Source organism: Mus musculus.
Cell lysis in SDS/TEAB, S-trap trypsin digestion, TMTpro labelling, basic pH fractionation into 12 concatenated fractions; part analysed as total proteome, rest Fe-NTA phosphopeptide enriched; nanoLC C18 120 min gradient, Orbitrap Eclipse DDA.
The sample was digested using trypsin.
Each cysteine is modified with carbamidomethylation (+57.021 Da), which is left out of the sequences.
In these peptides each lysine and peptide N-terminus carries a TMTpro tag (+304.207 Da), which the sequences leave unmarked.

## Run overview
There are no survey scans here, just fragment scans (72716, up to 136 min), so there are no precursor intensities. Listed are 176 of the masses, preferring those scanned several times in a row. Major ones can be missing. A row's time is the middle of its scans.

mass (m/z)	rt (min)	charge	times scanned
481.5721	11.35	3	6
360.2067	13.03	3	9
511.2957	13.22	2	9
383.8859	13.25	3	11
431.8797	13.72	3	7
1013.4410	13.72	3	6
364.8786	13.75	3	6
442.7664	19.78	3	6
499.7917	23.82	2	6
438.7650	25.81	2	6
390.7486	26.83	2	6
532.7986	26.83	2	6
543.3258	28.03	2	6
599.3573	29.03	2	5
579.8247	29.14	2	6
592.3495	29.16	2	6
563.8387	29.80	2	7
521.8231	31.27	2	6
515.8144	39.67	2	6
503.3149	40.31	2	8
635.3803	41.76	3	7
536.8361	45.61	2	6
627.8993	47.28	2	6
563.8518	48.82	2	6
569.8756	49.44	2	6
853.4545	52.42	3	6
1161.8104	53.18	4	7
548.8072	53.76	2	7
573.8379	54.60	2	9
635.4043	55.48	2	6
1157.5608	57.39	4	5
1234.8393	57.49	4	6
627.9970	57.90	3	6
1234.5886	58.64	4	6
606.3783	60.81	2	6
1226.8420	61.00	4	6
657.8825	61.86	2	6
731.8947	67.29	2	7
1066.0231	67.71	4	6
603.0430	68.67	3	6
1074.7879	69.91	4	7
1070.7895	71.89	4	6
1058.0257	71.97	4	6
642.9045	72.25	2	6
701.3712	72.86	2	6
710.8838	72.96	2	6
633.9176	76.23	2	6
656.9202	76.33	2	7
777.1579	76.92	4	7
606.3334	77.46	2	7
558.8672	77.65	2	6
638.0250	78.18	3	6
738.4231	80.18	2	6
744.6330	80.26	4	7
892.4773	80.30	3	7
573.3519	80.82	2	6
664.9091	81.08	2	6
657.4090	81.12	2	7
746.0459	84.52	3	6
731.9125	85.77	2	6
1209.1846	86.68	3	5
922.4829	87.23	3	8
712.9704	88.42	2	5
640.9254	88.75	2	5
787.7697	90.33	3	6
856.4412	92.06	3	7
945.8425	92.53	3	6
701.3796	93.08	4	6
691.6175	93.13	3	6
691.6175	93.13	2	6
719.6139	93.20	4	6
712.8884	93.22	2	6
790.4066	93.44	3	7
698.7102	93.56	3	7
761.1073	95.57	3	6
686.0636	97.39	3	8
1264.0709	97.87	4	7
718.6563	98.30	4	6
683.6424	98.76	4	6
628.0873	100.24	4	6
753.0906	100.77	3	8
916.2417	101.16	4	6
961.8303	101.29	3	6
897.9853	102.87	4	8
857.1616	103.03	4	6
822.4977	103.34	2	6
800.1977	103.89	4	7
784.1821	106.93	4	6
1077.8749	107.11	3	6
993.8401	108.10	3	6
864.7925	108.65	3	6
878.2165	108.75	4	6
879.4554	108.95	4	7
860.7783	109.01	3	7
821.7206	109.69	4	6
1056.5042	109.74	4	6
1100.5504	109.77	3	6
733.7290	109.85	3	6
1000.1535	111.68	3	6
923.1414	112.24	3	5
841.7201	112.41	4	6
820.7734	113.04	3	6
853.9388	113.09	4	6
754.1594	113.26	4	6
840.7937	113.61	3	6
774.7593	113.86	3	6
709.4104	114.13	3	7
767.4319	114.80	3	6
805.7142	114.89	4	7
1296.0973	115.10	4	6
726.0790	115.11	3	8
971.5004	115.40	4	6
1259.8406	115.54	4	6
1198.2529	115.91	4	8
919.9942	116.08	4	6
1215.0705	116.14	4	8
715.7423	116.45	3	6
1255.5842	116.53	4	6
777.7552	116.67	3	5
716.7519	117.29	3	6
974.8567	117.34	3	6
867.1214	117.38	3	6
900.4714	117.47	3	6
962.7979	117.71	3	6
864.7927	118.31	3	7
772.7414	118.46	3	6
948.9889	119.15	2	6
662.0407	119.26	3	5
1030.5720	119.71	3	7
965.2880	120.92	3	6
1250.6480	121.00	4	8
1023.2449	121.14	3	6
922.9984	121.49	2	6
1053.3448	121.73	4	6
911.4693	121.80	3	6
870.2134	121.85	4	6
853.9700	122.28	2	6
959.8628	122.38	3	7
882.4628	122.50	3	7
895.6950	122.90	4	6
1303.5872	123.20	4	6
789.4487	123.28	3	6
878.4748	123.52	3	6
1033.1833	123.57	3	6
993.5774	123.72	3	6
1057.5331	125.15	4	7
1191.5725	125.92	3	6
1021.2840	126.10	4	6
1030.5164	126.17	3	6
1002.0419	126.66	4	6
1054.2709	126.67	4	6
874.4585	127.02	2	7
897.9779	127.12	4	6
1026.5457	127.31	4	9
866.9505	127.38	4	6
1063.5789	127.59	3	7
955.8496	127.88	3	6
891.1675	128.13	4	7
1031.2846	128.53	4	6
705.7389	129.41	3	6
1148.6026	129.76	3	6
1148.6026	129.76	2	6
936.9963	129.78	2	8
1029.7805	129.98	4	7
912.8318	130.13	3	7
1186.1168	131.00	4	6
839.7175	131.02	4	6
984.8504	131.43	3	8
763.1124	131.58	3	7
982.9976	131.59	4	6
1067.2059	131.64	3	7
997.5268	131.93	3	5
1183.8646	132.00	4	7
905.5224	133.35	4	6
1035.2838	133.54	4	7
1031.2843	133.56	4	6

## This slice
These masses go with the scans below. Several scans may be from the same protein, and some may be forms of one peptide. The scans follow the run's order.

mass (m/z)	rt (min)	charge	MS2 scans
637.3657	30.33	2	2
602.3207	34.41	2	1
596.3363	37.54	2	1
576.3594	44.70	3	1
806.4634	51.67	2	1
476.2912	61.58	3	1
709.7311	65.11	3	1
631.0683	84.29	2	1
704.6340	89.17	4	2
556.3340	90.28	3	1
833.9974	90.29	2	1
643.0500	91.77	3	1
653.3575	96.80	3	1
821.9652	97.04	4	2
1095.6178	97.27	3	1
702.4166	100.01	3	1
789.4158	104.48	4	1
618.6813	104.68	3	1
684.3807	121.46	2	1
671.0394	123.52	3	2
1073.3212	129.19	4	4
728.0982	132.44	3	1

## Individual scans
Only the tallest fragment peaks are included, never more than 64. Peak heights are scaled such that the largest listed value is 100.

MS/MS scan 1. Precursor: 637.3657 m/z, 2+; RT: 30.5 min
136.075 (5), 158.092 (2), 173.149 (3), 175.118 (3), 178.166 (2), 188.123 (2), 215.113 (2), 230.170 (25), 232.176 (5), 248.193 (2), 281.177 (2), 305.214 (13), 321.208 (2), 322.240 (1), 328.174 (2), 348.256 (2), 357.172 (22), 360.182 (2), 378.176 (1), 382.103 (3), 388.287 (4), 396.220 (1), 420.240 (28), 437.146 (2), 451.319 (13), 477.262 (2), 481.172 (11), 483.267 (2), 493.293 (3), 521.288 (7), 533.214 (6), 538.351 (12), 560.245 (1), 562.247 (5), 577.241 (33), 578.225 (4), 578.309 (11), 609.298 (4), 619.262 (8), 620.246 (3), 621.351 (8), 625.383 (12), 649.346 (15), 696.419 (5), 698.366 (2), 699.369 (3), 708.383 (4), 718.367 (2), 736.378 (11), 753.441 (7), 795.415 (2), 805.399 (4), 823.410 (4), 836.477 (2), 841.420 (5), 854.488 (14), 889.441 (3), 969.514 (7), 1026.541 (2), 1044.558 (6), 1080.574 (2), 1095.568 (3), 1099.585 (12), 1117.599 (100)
Interpreted peaks: 451.319: y1 | 538.351: y2 | 625.383: y3 | 696.419: y4 | 753.441: y5 | 854.488: y6 | 420.240: b1 | 521.288: b2 | 578.309: b3 | 649.346: b4 | 736.378: b5 | 823.410: b6 | 836.477: y6-H2O | 718.367: b5-H2O | 805.399: b6-H2O | 493.293: a2 | 621.351: a4 | 708.383: a5 | 795.415: a6 | 305.214: tag ion
Peptide candidates: {"DTGASSK": "99%"}
Protein: RNA-binding protein 10 (Rbm10, Q99KG3)

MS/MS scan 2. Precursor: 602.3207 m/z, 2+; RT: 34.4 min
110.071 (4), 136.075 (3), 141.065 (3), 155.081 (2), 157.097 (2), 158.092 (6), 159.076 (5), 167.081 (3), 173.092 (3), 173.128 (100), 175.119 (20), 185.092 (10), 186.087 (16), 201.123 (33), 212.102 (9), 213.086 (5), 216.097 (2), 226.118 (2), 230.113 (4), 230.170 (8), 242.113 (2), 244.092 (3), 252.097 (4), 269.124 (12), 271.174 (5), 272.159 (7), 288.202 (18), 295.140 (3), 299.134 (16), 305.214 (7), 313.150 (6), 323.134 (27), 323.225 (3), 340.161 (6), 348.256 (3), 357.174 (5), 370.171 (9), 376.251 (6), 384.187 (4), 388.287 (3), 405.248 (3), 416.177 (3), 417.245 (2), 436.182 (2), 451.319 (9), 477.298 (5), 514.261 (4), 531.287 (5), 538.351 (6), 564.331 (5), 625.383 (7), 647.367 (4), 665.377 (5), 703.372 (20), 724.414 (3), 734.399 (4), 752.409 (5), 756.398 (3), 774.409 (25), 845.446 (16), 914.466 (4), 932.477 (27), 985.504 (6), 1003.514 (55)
Interpreted peaks: no assignments
Peptide candidates: unidentified

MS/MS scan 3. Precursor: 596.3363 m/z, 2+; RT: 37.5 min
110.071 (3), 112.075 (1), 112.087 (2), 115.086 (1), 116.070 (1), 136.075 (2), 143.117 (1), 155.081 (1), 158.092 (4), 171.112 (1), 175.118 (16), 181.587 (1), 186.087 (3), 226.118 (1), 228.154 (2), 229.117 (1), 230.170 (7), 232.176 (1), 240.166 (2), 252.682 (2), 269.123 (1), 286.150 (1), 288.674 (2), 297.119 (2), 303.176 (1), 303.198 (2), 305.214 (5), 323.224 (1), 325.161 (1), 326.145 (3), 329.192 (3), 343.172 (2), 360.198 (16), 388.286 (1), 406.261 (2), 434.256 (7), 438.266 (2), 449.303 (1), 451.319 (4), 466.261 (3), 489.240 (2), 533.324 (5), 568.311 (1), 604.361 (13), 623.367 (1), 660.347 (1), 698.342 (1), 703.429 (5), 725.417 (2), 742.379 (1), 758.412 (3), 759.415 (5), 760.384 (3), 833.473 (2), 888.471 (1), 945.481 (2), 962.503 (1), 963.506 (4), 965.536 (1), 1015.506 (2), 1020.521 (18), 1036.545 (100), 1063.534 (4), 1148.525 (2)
Interpreted peaks: 175.118: y1 | 303.176: y2 | 360.198: y3 | 489.240: y4 | 758.412: y7 | 434.256: b1 | 533.324: b2 | 604.361: b3 | 703.429: b4 | 158.092: y1-NH3 | 286.150: y2-NH3 | 343.172: y3-NH3 | 406.261: a1 | 112.087: imm. R-NH3 | 305.214: tag ion
Peptide candidates: {"EVAVEGQR": "99%"}
Protein: AHNAK nucleoprotein 2 (Ahnak2, A0A7N9VR94)

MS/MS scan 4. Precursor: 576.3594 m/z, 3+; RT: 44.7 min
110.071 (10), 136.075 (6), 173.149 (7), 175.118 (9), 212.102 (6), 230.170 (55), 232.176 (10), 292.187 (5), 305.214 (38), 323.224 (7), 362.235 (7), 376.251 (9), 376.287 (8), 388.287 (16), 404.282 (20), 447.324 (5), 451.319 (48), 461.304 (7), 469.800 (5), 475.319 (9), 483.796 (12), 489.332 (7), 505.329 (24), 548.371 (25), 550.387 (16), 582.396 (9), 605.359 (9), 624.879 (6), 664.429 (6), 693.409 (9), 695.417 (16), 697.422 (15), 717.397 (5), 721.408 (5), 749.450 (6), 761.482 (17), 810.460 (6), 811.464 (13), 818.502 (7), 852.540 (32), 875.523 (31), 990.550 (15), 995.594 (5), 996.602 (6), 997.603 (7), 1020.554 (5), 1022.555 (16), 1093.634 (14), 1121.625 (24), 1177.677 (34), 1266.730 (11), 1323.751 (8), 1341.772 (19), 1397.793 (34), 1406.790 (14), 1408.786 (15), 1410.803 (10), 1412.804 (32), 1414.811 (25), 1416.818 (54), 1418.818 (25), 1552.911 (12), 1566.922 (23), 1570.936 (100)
Interpreted peaks: 451.319: y1 | 550.387: y2 | 664.429: y3 | 761.482: y4 | 818.502: y5 | 875.523: y6 | 990.550: y7 | 852.540: b2 | 483.796: b4^2+ | 1177.677: b6 | 212.102: GGP internal | 305.214: tag ion
Peptide candidates: {"KDGGPNVK": "99%"}
Protein: SWI/SNF complex subunit SMARCC2 (Smarcc2, Q6PDG5)

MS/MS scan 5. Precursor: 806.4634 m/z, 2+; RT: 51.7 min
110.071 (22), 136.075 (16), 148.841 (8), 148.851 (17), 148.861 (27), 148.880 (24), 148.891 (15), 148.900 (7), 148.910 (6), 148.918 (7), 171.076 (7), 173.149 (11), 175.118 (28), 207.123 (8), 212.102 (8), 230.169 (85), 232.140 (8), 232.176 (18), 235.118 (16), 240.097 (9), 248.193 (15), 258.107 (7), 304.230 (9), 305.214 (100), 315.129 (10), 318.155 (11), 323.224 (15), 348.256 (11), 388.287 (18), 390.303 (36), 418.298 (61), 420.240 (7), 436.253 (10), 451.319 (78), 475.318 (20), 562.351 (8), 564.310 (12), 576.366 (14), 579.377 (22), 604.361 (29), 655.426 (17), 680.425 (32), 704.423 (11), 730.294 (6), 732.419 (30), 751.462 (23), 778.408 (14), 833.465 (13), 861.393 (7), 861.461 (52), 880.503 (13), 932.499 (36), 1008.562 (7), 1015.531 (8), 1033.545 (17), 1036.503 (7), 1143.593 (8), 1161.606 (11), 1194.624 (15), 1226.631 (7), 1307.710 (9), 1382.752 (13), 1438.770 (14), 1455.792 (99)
Interpreted peaks: 451.319: y1 | 579.377: y2 | 680.425: y3 | 751.462: y4 | 880.503: y5 | 1008.562: y6 | 1194.624: y8 | 418.298: b1 | 475.318: b2 | 604.361: b3 | 732.419: b4 | 861.461: b5 | 932.499: b6 | 1033.545: b7 | 1161.606: b8 | 562.351: y2-NH3 | 1015.531: b7-H2O | 1143.593: b8-H2O | 390.303: a1 | 576.366: a3 | 704.423: a4 | 833.465: a5 | 315.129: GEQ internal | 305.214: tag ion
Peptide candidates: {"LGEQEATQK": "99%"}
Protein: AHNAK nucleoprotein 2 (Ahnak2, A0A7N9VR94)

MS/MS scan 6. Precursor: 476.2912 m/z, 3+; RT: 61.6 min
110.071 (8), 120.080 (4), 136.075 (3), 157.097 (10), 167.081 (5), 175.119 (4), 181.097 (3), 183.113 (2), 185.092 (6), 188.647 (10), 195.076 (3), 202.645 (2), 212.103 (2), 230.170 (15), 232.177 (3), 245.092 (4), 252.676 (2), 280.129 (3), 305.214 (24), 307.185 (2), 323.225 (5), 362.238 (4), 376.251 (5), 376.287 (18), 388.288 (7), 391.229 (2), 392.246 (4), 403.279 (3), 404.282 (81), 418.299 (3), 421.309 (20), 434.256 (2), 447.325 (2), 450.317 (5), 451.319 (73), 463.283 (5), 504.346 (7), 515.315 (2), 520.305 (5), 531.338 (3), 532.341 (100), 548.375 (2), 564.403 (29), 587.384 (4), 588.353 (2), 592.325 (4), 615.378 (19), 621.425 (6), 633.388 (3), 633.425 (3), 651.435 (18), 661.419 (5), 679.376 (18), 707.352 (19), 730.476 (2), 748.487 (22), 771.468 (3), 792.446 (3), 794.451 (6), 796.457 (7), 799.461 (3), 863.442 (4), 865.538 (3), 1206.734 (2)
Interpreted peaks: 451.319: y1 | 564.403: y2 | 651.435: y3 | 748.487: y4 | 404.282: b1 | 532.341: b2 | 679.376: b3 | 633.425: y3-H2O | 730.476: y4-H2O | 515.315: b2-NH3 | 615.378: b3-CH4SO | 799.461: b5-CH4SO | 376.287: a1 | 504.346: a2 | 157.097: PS-CO internal | 167.081: PS-H2O internal | 185.092: PS internal | 305.214: tag ion
Peptide candidates: {"VQM[Oxidation]PSLK": "99%"}
Protein: AHNAK nucleoprotein 2 (Ahnak2, A0A7N9VR94)

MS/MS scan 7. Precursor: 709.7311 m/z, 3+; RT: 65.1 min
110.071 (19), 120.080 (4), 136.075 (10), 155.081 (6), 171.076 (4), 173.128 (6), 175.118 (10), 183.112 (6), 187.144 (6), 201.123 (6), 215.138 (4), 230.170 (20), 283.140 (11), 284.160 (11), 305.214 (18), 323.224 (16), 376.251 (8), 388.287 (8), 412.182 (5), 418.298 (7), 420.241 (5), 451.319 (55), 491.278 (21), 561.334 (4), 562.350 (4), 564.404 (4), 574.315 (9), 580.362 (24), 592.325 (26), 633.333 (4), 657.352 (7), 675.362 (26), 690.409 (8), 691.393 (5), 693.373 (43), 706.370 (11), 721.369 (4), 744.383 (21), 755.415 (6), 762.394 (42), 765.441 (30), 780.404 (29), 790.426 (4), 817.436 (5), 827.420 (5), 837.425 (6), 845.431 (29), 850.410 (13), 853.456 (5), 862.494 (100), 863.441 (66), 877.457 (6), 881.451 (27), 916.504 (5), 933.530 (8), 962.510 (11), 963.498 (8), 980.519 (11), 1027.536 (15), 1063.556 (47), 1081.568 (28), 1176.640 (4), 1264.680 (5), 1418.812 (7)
Interpreted peaks: 451.319: y1 | 580.362: y2 | 765.441: y4 | 862.494: y5 | 933.530: y6 | 376.251: b1 | 491.278: b2 | 592.325: b3 | 693.373: b4 | 780.404: b5 | 881.451: b6 | 980.519: b7 | 1081.568: b8 | 562.350: y2-H2O | 690.409: y3-H2O | 691.393: y3-NH3 | 916.504: y6-NH3 | 574.315: b3-H2O | 675.362: b4-H2O | 762.394: b5-H2O | 863.441: b6-H2O | 962.510: b7-H2O | 1063.556: b8-H2O | 1176.640: b9-H2O | 853.456: a6 | 155.081: PG internal | 173.128: TV-CO internal | 183.112: TV-H2O internal | 187.144: TL-CO internal | 201.123: TV internal | 215.138: TL internal | 283.140: PGQ internal | 412.182: PGQE internal | 305.214: tag ion
Peptide candidates: {"ADTTSTVTLAPGQEK": "99%"}
Protein: Histone-lysine N-methyltransferase EHMT1 (Ehmt1, Q5DW34)

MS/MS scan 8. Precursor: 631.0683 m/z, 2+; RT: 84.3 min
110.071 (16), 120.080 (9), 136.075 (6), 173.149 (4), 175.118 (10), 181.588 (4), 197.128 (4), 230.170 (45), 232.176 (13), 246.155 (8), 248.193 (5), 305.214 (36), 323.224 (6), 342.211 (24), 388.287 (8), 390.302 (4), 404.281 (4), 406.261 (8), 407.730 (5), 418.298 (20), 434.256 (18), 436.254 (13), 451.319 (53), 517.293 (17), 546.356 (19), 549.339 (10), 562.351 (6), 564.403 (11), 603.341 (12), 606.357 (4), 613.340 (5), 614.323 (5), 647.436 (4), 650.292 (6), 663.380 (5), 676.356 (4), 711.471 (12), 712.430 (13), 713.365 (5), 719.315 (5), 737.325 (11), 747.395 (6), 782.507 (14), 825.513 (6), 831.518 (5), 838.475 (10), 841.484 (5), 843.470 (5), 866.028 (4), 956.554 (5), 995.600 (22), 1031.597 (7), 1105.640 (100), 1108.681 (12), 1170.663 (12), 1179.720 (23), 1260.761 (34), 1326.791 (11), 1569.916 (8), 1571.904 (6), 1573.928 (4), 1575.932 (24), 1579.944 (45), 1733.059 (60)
Interpreted peaks: no assignments
Peptide candidates: no reliable match

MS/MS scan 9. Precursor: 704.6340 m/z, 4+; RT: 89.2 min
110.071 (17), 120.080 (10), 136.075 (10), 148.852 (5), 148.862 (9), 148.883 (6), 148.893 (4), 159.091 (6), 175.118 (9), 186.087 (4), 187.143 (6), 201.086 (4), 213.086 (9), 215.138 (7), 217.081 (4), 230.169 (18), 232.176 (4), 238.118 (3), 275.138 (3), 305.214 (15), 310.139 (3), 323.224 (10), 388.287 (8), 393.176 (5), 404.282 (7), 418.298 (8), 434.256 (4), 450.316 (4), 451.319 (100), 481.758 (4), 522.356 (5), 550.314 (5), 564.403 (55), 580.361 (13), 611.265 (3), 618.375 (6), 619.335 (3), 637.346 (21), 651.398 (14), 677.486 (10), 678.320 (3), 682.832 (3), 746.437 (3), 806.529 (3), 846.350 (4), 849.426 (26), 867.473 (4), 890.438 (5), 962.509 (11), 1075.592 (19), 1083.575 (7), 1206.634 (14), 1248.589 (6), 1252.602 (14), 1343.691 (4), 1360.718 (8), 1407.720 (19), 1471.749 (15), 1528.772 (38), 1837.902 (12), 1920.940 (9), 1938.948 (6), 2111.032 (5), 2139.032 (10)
Interpreted peaks: 451.319: y1 | 564.403: y2 | 677.486: y3 | 806.529: y4 | 550.314: b3 | 637.346: b4 | 849.426: b6 | 962.509: b7 | 1075.592: b8 | 1206.634: b9 | 1343.691: b10 | 1471.749: b11 | 1528.772: b12 | 1837.902: b15 | 1938.948: b16 | 2139.032: b18 | 619.335: b4-H2O | 1920.940: b16-H2O | 2111.032: a18 | 186.087: QG internal | 201.086: AE internal | 213.086: PD internal | 217.081: DT internal | 310.139: PPD internal | 611.265: PPDTAE internal | 110.071: imm. H | 305.214: tag ion
Peptide candidates: {"GSTSPDLLMHQGPPDTAEIIK": "99%"}
Protein: Alpha-ketoglutarate dehydrogenase component 4 (Kgd4, Q9CQX8)

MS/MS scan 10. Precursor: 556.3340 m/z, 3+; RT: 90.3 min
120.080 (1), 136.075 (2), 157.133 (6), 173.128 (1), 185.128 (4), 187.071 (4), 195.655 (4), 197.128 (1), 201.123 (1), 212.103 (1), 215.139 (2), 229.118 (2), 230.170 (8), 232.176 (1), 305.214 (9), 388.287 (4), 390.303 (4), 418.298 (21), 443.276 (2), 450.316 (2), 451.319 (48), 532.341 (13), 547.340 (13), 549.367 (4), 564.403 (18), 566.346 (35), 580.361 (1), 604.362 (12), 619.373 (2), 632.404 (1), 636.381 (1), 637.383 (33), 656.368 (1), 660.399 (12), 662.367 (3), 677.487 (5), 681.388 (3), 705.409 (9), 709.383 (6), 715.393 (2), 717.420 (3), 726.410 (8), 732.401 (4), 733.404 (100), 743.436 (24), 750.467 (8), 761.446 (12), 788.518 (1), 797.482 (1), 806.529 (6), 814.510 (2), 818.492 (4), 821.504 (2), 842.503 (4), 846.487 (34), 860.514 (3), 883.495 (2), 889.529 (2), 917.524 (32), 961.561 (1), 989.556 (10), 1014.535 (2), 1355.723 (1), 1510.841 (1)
Interpreted peaks: 451.319: y1 | 566.346: y2 | 637.383: y3 | 750.467: y4 | 821.504: y5 | 418.298: b1 | 547.340: b2 | 604.362: b3 | 733.404: b4 | 846.487: b5 | 917.524: b6 | 619.373: y3-H2O | 715.393: b4-H2O | 390.303: a1 | 705.409: a4 | 818.492: a5 | 889.529: a6 | 157.133: LA-CO internal | 185.128: LA internal | 187.071: EG internal | 305.214: tag ion
Peptide candidates: {"LEGELALADK": "99%"}
Protein: AHNAK nucleoprotein 2 (Ahnak2, A0A7N9VR94)

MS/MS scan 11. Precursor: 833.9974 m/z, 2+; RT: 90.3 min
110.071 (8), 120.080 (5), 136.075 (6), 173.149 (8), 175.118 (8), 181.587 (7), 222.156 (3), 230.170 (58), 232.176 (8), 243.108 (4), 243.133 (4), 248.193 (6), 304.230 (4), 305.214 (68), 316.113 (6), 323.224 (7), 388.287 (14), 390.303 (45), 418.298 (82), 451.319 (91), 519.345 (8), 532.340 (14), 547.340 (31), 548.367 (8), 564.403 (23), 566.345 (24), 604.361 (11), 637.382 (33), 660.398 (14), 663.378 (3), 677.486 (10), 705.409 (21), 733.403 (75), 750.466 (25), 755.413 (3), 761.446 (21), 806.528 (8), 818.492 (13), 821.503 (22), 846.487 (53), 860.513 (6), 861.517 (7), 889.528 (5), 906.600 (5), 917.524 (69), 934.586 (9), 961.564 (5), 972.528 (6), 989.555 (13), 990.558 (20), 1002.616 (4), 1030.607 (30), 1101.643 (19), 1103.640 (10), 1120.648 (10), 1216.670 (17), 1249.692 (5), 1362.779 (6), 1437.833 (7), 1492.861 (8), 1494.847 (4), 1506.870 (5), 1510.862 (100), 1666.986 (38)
The same neutral mass as scan 10, in a different charge state and at about the same time. The peaks in common include that scan's b4, b5, b6, y1, y2, y3, y4 and y5.
Interpreted peaks: 451.319: y1 | 566.345: y2 | 637.382: y3 | 750.466: y4 | 821.503: y5 | 934.586: y6 | 1120.648: y8 | 1249.692: y9 | 418.298: b1 | 547.340: b2 | 604.361: b3 | 733.403: b4 | 846.487: b5 | 917.524: b6 | 1030.607: b7 | 1101.643: b8 | 1216.670: b9 | 390.303: a1 | 519.345: a2 | 705.409: a4 | 818.492: a5 | 889.528: a6 | 1002.616: a7 | 1666.986: parent | 243.133: EL internal | 316.113: EGE internal | 305.214: tag ion
Peptide candidates: {"LEGELALADK": "99%"}
Protein: AHNAK nucleoprotein 2 (Ahnak2, A0A7N9VR94)

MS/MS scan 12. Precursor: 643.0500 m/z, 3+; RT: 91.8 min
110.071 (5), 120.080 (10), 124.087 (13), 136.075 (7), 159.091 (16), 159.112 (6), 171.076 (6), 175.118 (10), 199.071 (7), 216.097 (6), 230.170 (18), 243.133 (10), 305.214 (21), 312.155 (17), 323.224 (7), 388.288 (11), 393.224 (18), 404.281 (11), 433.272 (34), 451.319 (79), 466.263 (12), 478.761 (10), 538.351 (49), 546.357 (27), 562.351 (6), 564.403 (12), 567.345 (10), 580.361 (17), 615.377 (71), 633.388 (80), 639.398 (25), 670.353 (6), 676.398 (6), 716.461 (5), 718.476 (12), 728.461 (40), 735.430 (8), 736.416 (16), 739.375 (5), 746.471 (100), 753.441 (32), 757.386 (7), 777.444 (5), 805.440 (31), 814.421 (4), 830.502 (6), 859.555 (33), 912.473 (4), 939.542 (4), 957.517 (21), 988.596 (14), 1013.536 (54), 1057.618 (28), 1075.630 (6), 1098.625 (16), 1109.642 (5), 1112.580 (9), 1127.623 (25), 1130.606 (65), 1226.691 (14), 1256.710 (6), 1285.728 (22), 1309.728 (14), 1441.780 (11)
Interpreted peaks: 451.319: y1 | 538.351: y2 | 639.398: y3 | 753.441: y4 | 939.542: y6 | 433.272: b1 | 546.357: b2 | 633.388: b3 | 746.471: b4 | 859.555: b5 | 988.596: b6 | 1075.630: b7 | 735.430: y4-H2O | 736.416: y4-NH3 | 615.377: b3-H2O | 728.461: b4-H2O | 1057.618: b7-H2O | 718.476: a4 | 216.097: NT internal | 243.133: LE internal | 305.214: tag ion
Peptide candidates: {"QISILESVNTSK": "99%"}
Protein: E3 UFM1-protein ligase 1 (Ufl1, Q8CCJ3)

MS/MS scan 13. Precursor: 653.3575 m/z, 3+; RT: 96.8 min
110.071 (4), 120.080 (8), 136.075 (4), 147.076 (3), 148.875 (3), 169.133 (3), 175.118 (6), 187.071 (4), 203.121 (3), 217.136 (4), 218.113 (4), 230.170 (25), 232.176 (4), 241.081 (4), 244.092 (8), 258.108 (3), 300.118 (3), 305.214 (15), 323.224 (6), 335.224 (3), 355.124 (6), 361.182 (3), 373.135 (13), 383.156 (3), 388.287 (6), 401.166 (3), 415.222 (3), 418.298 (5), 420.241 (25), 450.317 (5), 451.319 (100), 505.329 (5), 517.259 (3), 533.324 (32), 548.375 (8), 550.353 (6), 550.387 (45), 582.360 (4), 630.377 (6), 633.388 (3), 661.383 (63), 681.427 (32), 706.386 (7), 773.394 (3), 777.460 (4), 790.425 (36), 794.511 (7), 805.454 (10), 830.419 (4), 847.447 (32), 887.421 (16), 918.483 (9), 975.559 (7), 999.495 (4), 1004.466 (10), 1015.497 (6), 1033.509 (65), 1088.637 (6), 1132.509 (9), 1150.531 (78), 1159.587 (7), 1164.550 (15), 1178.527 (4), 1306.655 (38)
Interpreted peaks: 451.319: y1 | 550.387: y2 | 681.427: y3 | 794.511: y4 | 420.241: b1 | 533.324: b2 | 661.383: b3 | 790.425: b4 | 847.447: b5 | 918.483: b6 | 1033.509: b7 | 1164.550: b8 | 773.394: b4-NH3 | 830.419: b5-NH3 | 1015.497: b7-H2O | 505.329: a2 | 633.388: a3 | 187.071: EG internal | 244.092: GAD internal | 258.108: QE internal | 373.135: EGAD internal | 305.214: tag ion
Peptide candidates: {"DIQEGADMLMVK": "99%"}
Protein: Delta-aminolevulinic acid dehydratase (Alad, P10518)

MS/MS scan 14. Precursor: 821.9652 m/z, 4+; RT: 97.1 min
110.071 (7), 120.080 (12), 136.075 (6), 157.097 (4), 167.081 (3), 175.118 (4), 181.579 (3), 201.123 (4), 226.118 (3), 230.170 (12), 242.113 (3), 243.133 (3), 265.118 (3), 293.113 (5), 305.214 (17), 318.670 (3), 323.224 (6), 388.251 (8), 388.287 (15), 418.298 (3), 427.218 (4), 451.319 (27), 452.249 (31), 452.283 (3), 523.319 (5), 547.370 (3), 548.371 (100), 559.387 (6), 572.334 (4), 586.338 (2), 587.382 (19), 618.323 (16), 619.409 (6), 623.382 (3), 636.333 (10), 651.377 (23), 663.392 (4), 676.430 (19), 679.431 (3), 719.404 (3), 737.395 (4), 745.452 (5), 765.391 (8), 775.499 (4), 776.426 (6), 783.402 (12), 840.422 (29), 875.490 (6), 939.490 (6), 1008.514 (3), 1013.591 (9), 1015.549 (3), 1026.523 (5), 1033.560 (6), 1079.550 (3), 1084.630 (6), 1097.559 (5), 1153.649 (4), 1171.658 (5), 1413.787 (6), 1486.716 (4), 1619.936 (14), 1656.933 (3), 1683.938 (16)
Interpreted peaks: 451.319: y1 | 548.371: y2 | 619.409: y3 | 676.430: y4 | 775.499: y5 | 388.251: y5^2+ | 452.249: b1 | 636.333: b3 | 783.402: b4 | 840.422: b5 | 939.490: b6 | 1026.523: b7 | 1097.559: b8 | 1683.938: b11 | 572.334: b3-CH4SO | 618.323: b3-H2O | 719.404: b4-CH4SO | 765.391: b4-H2O | 776.426: b5-CH4SO | 875.490: b6-CH4SO | 1008.514: b7-H2O | 1033.560: b8-CH4SO | 1079.550: b8-H2O | 1619.936: b11-CH4SO | 157.097: GV internal | 201.123: SL internal | 226.118: APG internal | 243.133: LE internal | 427.218: PSLE internal | 587.382: PGK internal | 120.080: imm. F | 305.214: tag ion
Peptide candidates: {"M[Oxidation]PSFGVSAPGKPSLEASLEVGAPK": "99%"}
Protein: AHNAK nucleoprotein 2 (Ahnak2, A0A7N9VR94)

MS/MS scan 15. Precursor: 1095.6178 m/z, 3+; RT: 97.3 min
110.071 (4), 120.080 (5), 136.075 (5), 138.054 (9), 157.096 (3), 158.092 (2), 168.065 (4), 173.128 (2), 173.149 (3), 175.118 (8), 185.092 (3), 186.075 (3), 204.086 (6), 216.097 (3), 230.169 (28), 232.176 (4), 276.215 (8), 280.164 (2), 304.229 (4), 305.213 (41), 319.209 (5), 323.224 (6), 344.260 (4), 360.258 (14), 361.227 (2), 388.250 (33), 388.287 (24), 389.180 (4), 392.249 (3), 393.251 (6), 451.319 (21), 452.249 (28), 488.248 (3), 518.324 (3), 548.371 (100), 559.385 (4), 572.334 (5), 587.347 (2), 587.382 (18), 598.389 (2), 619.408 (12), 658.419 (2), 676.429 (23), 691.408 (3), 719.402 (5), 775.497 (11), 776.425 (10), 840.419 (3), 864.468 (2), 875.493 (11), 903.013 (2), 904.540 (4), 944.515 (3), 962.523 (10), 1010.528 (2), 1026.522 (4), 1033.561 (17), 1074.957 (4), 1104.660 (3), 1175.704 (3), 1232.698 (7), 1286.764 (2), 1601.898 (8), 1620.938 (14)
Same neutral mass as scan 14, in a different charge state and at about the same time. Recurring here: scan 14's b5, b7, y1, y2, y3, y4, y5 and y5^2+.
Interpreted peaks: 451.319: y1 | 548.371: y2 | 619.408: y3 | 676.429: y4 | 775.497: y5 | 388.250: y5^2+ | 904.540: y6 | 1104.660: y8 | 1601.898: y13 | 452.249: b1 | 840.419: b5 | 1026.522: b7 | 658.419: y4-H2O | 572.334: b3-CH4SO | 719.402: b4-CH4SO | 776.425: b5-CH4SO | 875.493: b6-CH4SO | 962.523: b7-CH4SO | 1033.561: b8-CH4SO | 157.096: GV internal | 185.092: PS internal | 389.180: PSFG internal | 488.248: PSFGV internal | 587.382: PGK internal | 120.080: imm. F | 305.213: tag ion
Peptide candidates: {"M[Oxidation]PSFGVSAPGKPSLEASLEVGAPK": "99%"}
Protein: AHNAK nucleoprotein 2 (Ahnak2, A0A7N9VR94)

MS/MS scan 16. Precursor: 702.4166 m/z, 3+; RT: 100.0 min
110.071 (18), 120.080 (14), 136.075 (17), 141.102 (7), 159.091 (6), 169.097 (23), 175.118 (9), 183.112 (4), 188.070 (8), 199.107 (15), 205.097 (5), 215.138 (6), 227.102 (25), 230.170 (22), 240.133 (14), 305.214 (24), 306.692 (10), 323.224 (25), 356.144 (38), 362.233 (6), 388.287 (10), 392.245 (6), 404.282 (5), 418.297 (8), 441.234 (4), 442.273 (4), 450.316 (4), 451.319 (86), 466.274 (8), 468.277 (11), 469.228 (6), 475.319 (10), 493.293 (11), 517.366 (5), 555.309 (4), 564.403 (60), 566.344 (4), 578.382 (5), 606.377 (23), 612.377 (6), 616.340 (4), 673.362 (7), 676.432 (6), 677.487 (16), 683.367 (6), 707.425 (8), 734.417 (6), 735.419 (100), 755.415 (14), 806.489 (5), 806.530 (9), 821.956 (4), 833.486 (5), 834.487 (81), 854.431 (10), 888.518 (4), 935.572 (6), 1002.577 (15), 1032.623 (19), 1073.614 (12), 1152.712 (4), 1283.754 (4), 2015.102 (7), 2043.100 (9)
Interpreted peaks: 451.319: y1 | 564.403: y2 | 677.487: y3 | 806.530: y4 | 935.572: y5 | 1032.623: y6 | 392.245: b1 | 493.293: b2 | 606.377: b3 | 735.419: b4 | 834.487: b5 | 1002.577: b7 | 1073.614: b8 | 578.382: a3 | 707.425: a4 | 806.489: a5 | 141.102: PA-CO internal | 169.097: PA internal | 199.107: PE-CO internal | 215.138: TI internal | 227.102: PE internal | 240.133: PAA internal | 356.144: PEE internal | 469.228: PEEI internal | 305.214: tag ion
Peptide candidates: {"STIEVPAAPEEILK": "99%"}
Protein: Rho GTPase-activating protein 7 (Dlc1, E9PXD2)

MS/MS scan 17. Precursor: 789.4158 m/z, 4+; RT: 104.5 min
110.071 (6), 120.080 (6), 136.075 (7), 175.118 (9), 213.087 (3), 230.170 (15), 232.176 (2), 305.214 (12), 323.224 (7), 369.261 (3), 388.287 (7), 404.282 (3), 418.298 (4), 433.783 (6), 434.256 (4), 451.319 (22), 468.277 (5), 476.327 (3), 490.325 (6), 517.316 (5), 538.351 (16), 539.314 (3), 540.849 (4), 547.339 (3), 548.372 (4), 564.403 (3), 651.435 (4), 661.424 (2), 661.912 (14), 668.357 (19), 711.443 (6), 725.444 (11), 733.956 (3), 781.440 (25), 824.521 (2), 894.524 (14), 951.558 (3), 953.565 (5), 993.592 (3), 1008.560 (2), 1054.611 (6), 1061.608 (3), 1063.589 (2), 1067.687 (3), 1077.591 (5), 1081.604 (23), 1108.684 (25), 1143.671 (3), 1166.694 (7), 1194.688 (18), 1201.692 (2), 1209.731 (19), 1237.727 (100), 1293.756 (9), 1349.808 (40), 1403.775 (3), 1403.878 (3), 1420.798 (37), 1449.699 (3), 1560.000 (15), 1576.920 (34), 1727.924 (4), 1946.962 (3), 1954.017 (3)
Interpreted peaks: 451.319: y1 | 538.351: y2 | 651.435: y3 | 1449.699: y9 | 1946.962: y14 | 468.277: b1 | 539.314: b2 | 668.357: b3 | 781.440: b4 | 894.524: b5 | 993.592: b6 | 1954.017: b15 | 136.075: imm. Y | 305.214: tag ion
Peptide candidates: {"YAELLVSQGVVNQPEYEEEISK with a sodium ion in place of a proton (+21.982 Da) (unlocalised)": "90%"}
Protein: 2-oxoglutarate dehydrogenase complex component E1 (Ogdh, Q60597)

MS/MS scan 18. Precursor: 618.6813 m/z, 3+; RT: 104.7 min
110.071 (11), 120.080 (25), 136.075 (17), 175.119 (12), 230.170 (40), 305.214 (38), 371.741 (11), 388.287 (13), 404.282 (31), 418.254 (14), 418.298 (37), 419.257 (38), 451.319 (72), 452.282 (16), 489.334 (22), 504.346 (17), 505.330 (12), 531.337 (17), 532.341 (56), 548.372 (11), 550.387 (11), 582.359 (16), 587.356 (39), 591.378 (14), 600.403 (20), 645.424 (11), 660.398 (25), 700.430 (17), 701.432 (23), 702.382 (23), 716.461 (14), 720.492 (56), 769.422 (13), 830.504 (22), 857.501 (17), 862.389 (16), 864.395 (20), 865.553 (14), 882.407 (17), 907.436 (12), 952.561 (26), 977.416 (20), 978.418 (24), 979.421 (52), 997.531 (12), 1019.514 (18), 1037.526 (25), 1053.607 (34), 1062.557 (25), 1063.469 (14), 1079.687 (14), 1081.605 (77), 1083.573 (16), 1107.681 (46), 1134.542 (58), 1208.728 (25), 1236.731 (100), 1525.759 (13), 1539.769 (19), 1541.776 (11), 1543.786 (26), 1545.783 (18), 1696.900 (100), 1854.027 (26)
Interpreted peaks: no assignments
Peptide candidates: unassigned

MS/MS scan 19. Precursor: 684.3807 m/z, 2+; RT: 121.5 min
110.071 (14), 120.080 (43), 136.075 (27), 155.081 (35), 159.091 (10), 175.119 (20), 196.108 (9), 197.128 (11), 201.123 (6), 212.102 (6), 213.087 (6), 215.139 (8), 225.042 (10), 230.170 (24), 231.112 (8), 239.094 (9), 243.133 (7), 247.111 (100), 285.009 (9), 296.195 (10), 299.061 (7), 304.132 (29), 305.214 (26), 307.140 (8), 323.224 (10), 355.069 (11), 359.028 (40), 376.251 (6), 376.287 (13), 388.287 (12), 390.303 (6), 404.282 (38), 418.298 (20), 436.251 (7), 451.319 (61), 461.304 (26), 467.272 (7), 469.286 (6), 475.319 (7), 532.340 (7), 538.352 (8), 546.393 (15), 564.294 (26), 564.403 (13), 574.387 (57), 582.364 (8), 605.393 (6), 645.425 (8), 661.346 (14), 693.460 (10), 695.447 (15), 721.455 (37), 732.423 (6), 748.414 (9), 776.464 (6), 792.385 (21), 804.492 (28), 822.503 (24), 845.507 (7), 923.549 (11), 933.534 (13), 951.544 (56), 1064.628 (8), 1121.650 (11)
Interpreted peaks: 247.111: y2 | 304.132: y3 | 404.282: b1 | 461.304: b2 | 574.387: b3 | 721.455: b4 | 822.503: b5 | 951.544: b6 | 1064.628: b7 | 1121.650: b8 | 804.492: b5-H2O | 933.534: b6-H2O | 376.287: a1 | 546.393: a3 | 693.460: a4 | 923.549: a6 | 155.081: GP internal | 215.139: EI-CO internal | 243.133: EI internal | 120.080: imm. F | 305.214: tag ion
Peptide candidates: {"VGLFTEIGPM": "99%"}
Protein: DNA-directed RNA polymerase II subunit RPB7 (Polr2g, P62488)

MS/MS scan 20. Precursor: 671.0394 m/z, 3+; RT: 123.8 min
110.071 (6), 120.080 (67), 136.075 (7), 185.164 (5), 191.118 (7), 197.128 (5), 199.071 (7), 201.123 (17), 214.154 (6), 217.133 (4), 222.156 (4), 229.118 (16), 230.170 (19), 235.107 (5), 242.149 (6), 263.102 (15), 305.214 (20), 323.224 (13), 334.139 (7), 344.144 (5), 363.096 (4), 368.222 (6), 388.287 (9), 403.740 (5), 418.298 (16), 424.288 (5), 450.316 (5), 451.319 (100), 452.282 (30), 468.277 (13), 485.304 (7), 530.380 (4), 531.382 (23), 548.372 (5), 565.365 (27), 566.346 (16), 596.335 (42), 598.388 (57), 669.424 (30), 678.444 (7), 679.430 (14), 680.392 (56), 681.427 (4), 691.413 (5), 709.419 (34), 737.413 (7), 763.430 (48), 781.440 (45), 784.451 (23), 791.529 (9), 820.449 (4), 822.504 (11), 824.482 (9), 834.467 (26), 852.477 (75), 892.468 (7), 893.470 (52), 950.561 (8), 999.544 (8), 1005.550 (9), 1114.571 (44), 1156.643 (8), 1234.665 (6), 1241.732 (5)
Interpreted peaks: 451.319: y1 | 598.388: y2 | 669.424: y3 | 784.451: y4 | 452.282: b1 | 565.365: b2 | 680.392: b3 | 781.440: b4 | 852.477: b5 | 999.544: b6 | 1114.571: b7 | 763.430: b4-H2O | 834.467: b5-H2O | 424.288: a1 | 824.482: a5 | 201.123: LD-CO internal | 229.118: LD internal | 235.107: FD-CO internal | 263.102: FD internal | 334.139: AFD internal | 344.144: DLD internal | 120.080: imm. F | 305.214: tag ion
Peptide candidates: {"FLDTAFDLDAFK": "99%"}
Protein: 2-oxoglutarate dehydrogenase complex component E1 (Ogdh, Q60597)

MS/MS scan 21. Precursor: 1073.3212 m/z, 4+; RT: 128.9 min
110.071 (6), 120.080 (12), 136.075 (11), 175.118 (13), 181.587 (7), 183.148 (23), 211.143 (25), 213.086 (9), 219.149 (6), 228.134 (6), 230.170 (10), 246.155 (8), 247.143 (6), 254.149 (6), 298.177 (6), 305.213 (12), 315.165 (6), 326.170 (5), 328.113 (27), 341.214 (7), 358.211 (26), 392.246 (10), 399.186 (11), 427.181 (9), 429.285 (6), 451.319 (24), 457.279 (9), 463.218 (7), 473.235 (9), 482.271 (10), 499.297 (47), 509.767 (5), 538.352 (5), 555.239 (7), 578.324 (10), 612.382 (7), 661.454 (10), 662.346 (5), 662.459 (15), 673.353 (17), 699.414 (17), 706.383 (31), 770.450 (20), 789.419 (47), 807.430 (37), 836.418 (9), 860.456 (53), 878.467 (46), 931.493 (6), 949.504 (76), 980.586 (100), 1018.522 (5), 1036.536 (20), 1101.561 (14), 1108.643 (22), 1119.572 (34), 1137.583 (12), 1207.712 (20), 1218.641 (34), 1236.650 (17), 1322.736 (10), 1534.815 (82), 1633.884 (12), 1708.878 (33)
Interpreted peaks: 175.118: y1 | 246.155: y2 | 499.297: y5 | 612.382: y6 | 699.414: y7 | 770.450: y8 | 980.586: y10 | 1108.643: y11 | 1207.712: y12 | 1322.736: y13 | 1534.815: y15 | 1633.884: y16 | 392.246: b1 | 578.324: b2 | 706.383: b3 | 807.430: b4 | 878.467: b5 | 949.504: b6 | 1036.536: b7 | 1137.583: b8 | 1236.650: b9 | 1708.878: b14 | 482.271: y5-NH3 | 789.419: b4-H2O | 860.456: b5-H2O | 931.493: b6-H2O | 1018.522: b7-H2O | 1119.572: b8-H2O | 1218.641: b9-H2O | 183.148: PI-CO internal | 211.143: PI internal | 213.086: PD internal | 219.149: FV-CO internal | 228.134: NL internal | 247.143: FV internal | 254.149: PGV internal | 298.177: SLP internal | 315.165: SNL internal | 328.113: PDD internal | 358.211: PIF internal | 427.181: DVPD internal | 457.279: PIFV internal | 463.218: FVTD internal | 555.239: PDDVQ internal | 673.353: PIFVTD internal | 120.080: imm. F | 136.075: imm. Y | 305.213: tag ion
Peptide candidates: {"SWQTAASTVSASNLIYPIFVTDVPDDVQPIASLPGVAR": "99%"}
Protein: Delta-aminolevulinic acid dehydratase (Alad, P10518)

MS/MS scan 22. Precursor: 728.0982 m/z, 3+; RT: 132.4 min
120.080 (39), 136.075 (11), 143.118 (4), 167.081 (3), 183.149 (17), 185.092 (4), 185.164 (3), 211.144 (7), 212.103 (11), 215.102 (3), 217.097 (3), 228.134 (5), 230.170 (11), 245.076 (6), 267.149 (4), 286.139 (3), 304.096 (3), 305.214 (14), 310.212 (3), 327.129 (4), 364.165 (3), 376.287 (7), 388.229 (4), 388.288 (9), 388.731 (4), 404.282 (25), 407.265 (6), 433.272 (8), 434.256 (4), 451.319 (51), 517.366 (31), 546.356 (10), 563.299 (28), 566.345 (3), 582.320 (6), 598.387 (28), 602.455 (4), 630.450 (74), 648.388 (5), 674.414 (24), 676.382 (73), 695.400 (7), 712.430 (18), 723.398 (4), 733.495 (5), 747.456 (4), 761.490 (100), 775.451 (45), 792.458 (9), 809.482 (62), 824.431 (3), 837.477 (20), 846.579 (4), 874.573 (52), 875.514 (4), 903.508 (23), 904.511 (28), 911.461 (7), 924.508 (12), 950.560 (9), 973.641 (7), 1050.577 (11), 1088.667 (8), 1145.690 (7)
Interpreted peaks: 451.319: y1 | 598.387: y2 | 712.430: y3 | 809.482: y4 | 924.508: y5 | 404.282: b1 | 517.366: b2 | 630.450: b3 | 761.490: b4 | 874.573: b5 | 973.641: b6 | 1088.667: b7 | 1145.690: b8 | 695.400: y3-NH3 | 792.458: y4-NH3 | 376.287: a1 | 602.455: a3 | 733.495: a4 | 846.579: a5 | 212.103: PN internal | 215.102: VD internal | 286.139: DGI internal | 327.129: DPN internal | 120.080: imm. F | 305.214: tag ion
Peptide candidates: {"VLLMLVDGIDPNFK": "99%"}
Protein: Histone-lysine N-methyltransferase EHMT1 (Ehmt1, Q5DW34)

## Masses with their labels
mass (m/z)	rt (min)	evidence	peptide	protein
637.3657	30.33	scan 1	DTGASSK	Rbm10
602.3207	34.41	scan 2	not assigned	-
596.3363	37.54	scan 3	EVAVEGQR	Ahnak2
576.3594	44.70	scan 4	KDGGPNVK	Smarcc2
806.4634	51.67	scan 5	LGEQEATQK	Ahnak2
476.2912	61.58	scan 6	VQM[Oxidation]PSLK	Ahnak2
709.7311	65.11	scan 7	ADTTSTVTLAPGQEK	Ehmt1
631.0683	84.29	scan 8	not assigned	-
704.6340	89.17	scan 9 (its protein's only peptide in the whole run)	GSTSPDLLMHQGPPDTAEIIK	Kgd4 (rests on one peptide)
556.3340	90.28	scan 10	LEGELALADK	Ahnak2
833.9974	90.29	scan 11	LEGELALADK	Ahnak2
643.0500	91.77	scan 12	QISILESVNTSK	Ufl1
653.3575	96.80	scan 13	DIQEGADMLMVK	Alad
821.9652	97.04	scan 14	M[Oxidation]PSFGVSAPGKPSLEASLEVGAPK	Ahnak2
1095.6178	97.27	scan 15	M[Oxidation]PSFGVSAPGKPSLEASLEVGAPK	Ahnak2
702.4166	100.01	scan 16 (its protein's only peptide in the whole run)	STIEVPAAPEEILK	Dlc1 (rests on one peptide)
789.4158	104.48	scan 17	YAELLVSQGVVNQPEYEEEISK with a sodium ion in place of a proton (+21.982 Da) (unlocalised)	Ogdh
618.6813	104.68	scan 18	not assigned	-
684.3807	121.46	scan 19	VGLFTEIGPM	Polr2g
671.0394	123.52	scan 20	FLDTAFDLDAFK	Ogdh
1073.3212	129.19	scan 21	SWQTAASTVSASNLIYPIFVTDVPDDVQPIASLPGVAR	Alad
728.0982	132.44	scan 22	VLLMLVDGIDPNFK	Ehmt1

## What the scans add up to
- Scans 3, 5, 6, 10, 11, 14 and 15: 5 peptides of AHNAK nucleoprotein 2 (Ahnak2, A0A7N9VR94). These scans cover residues 361-368, 501-524, 593-599, 649-658 and 2938-2946 of its 3501 residues.
- Scans 7 and 22: 2 peptides of Histone-lysine N-methyltransferase EHMT1 (Ehmt1, Q5DW34). These scans cover residues 645-659 and 752-765 of its 1296 residues.
- Scans 13 and 21: 2 peptides of Delta-aminolevulinic acid dehydratase (Alad, P10518). These scans cover residues 18-55 and 241-252 of its 330 residues.
- Scans 17 and 20: 2 peptides of 2-oxoglutarate dehydrogenase complex component E1 (Ogdh, Q60597). These scans cover residues 540-561 and 1009-1020 of its 1023 residues.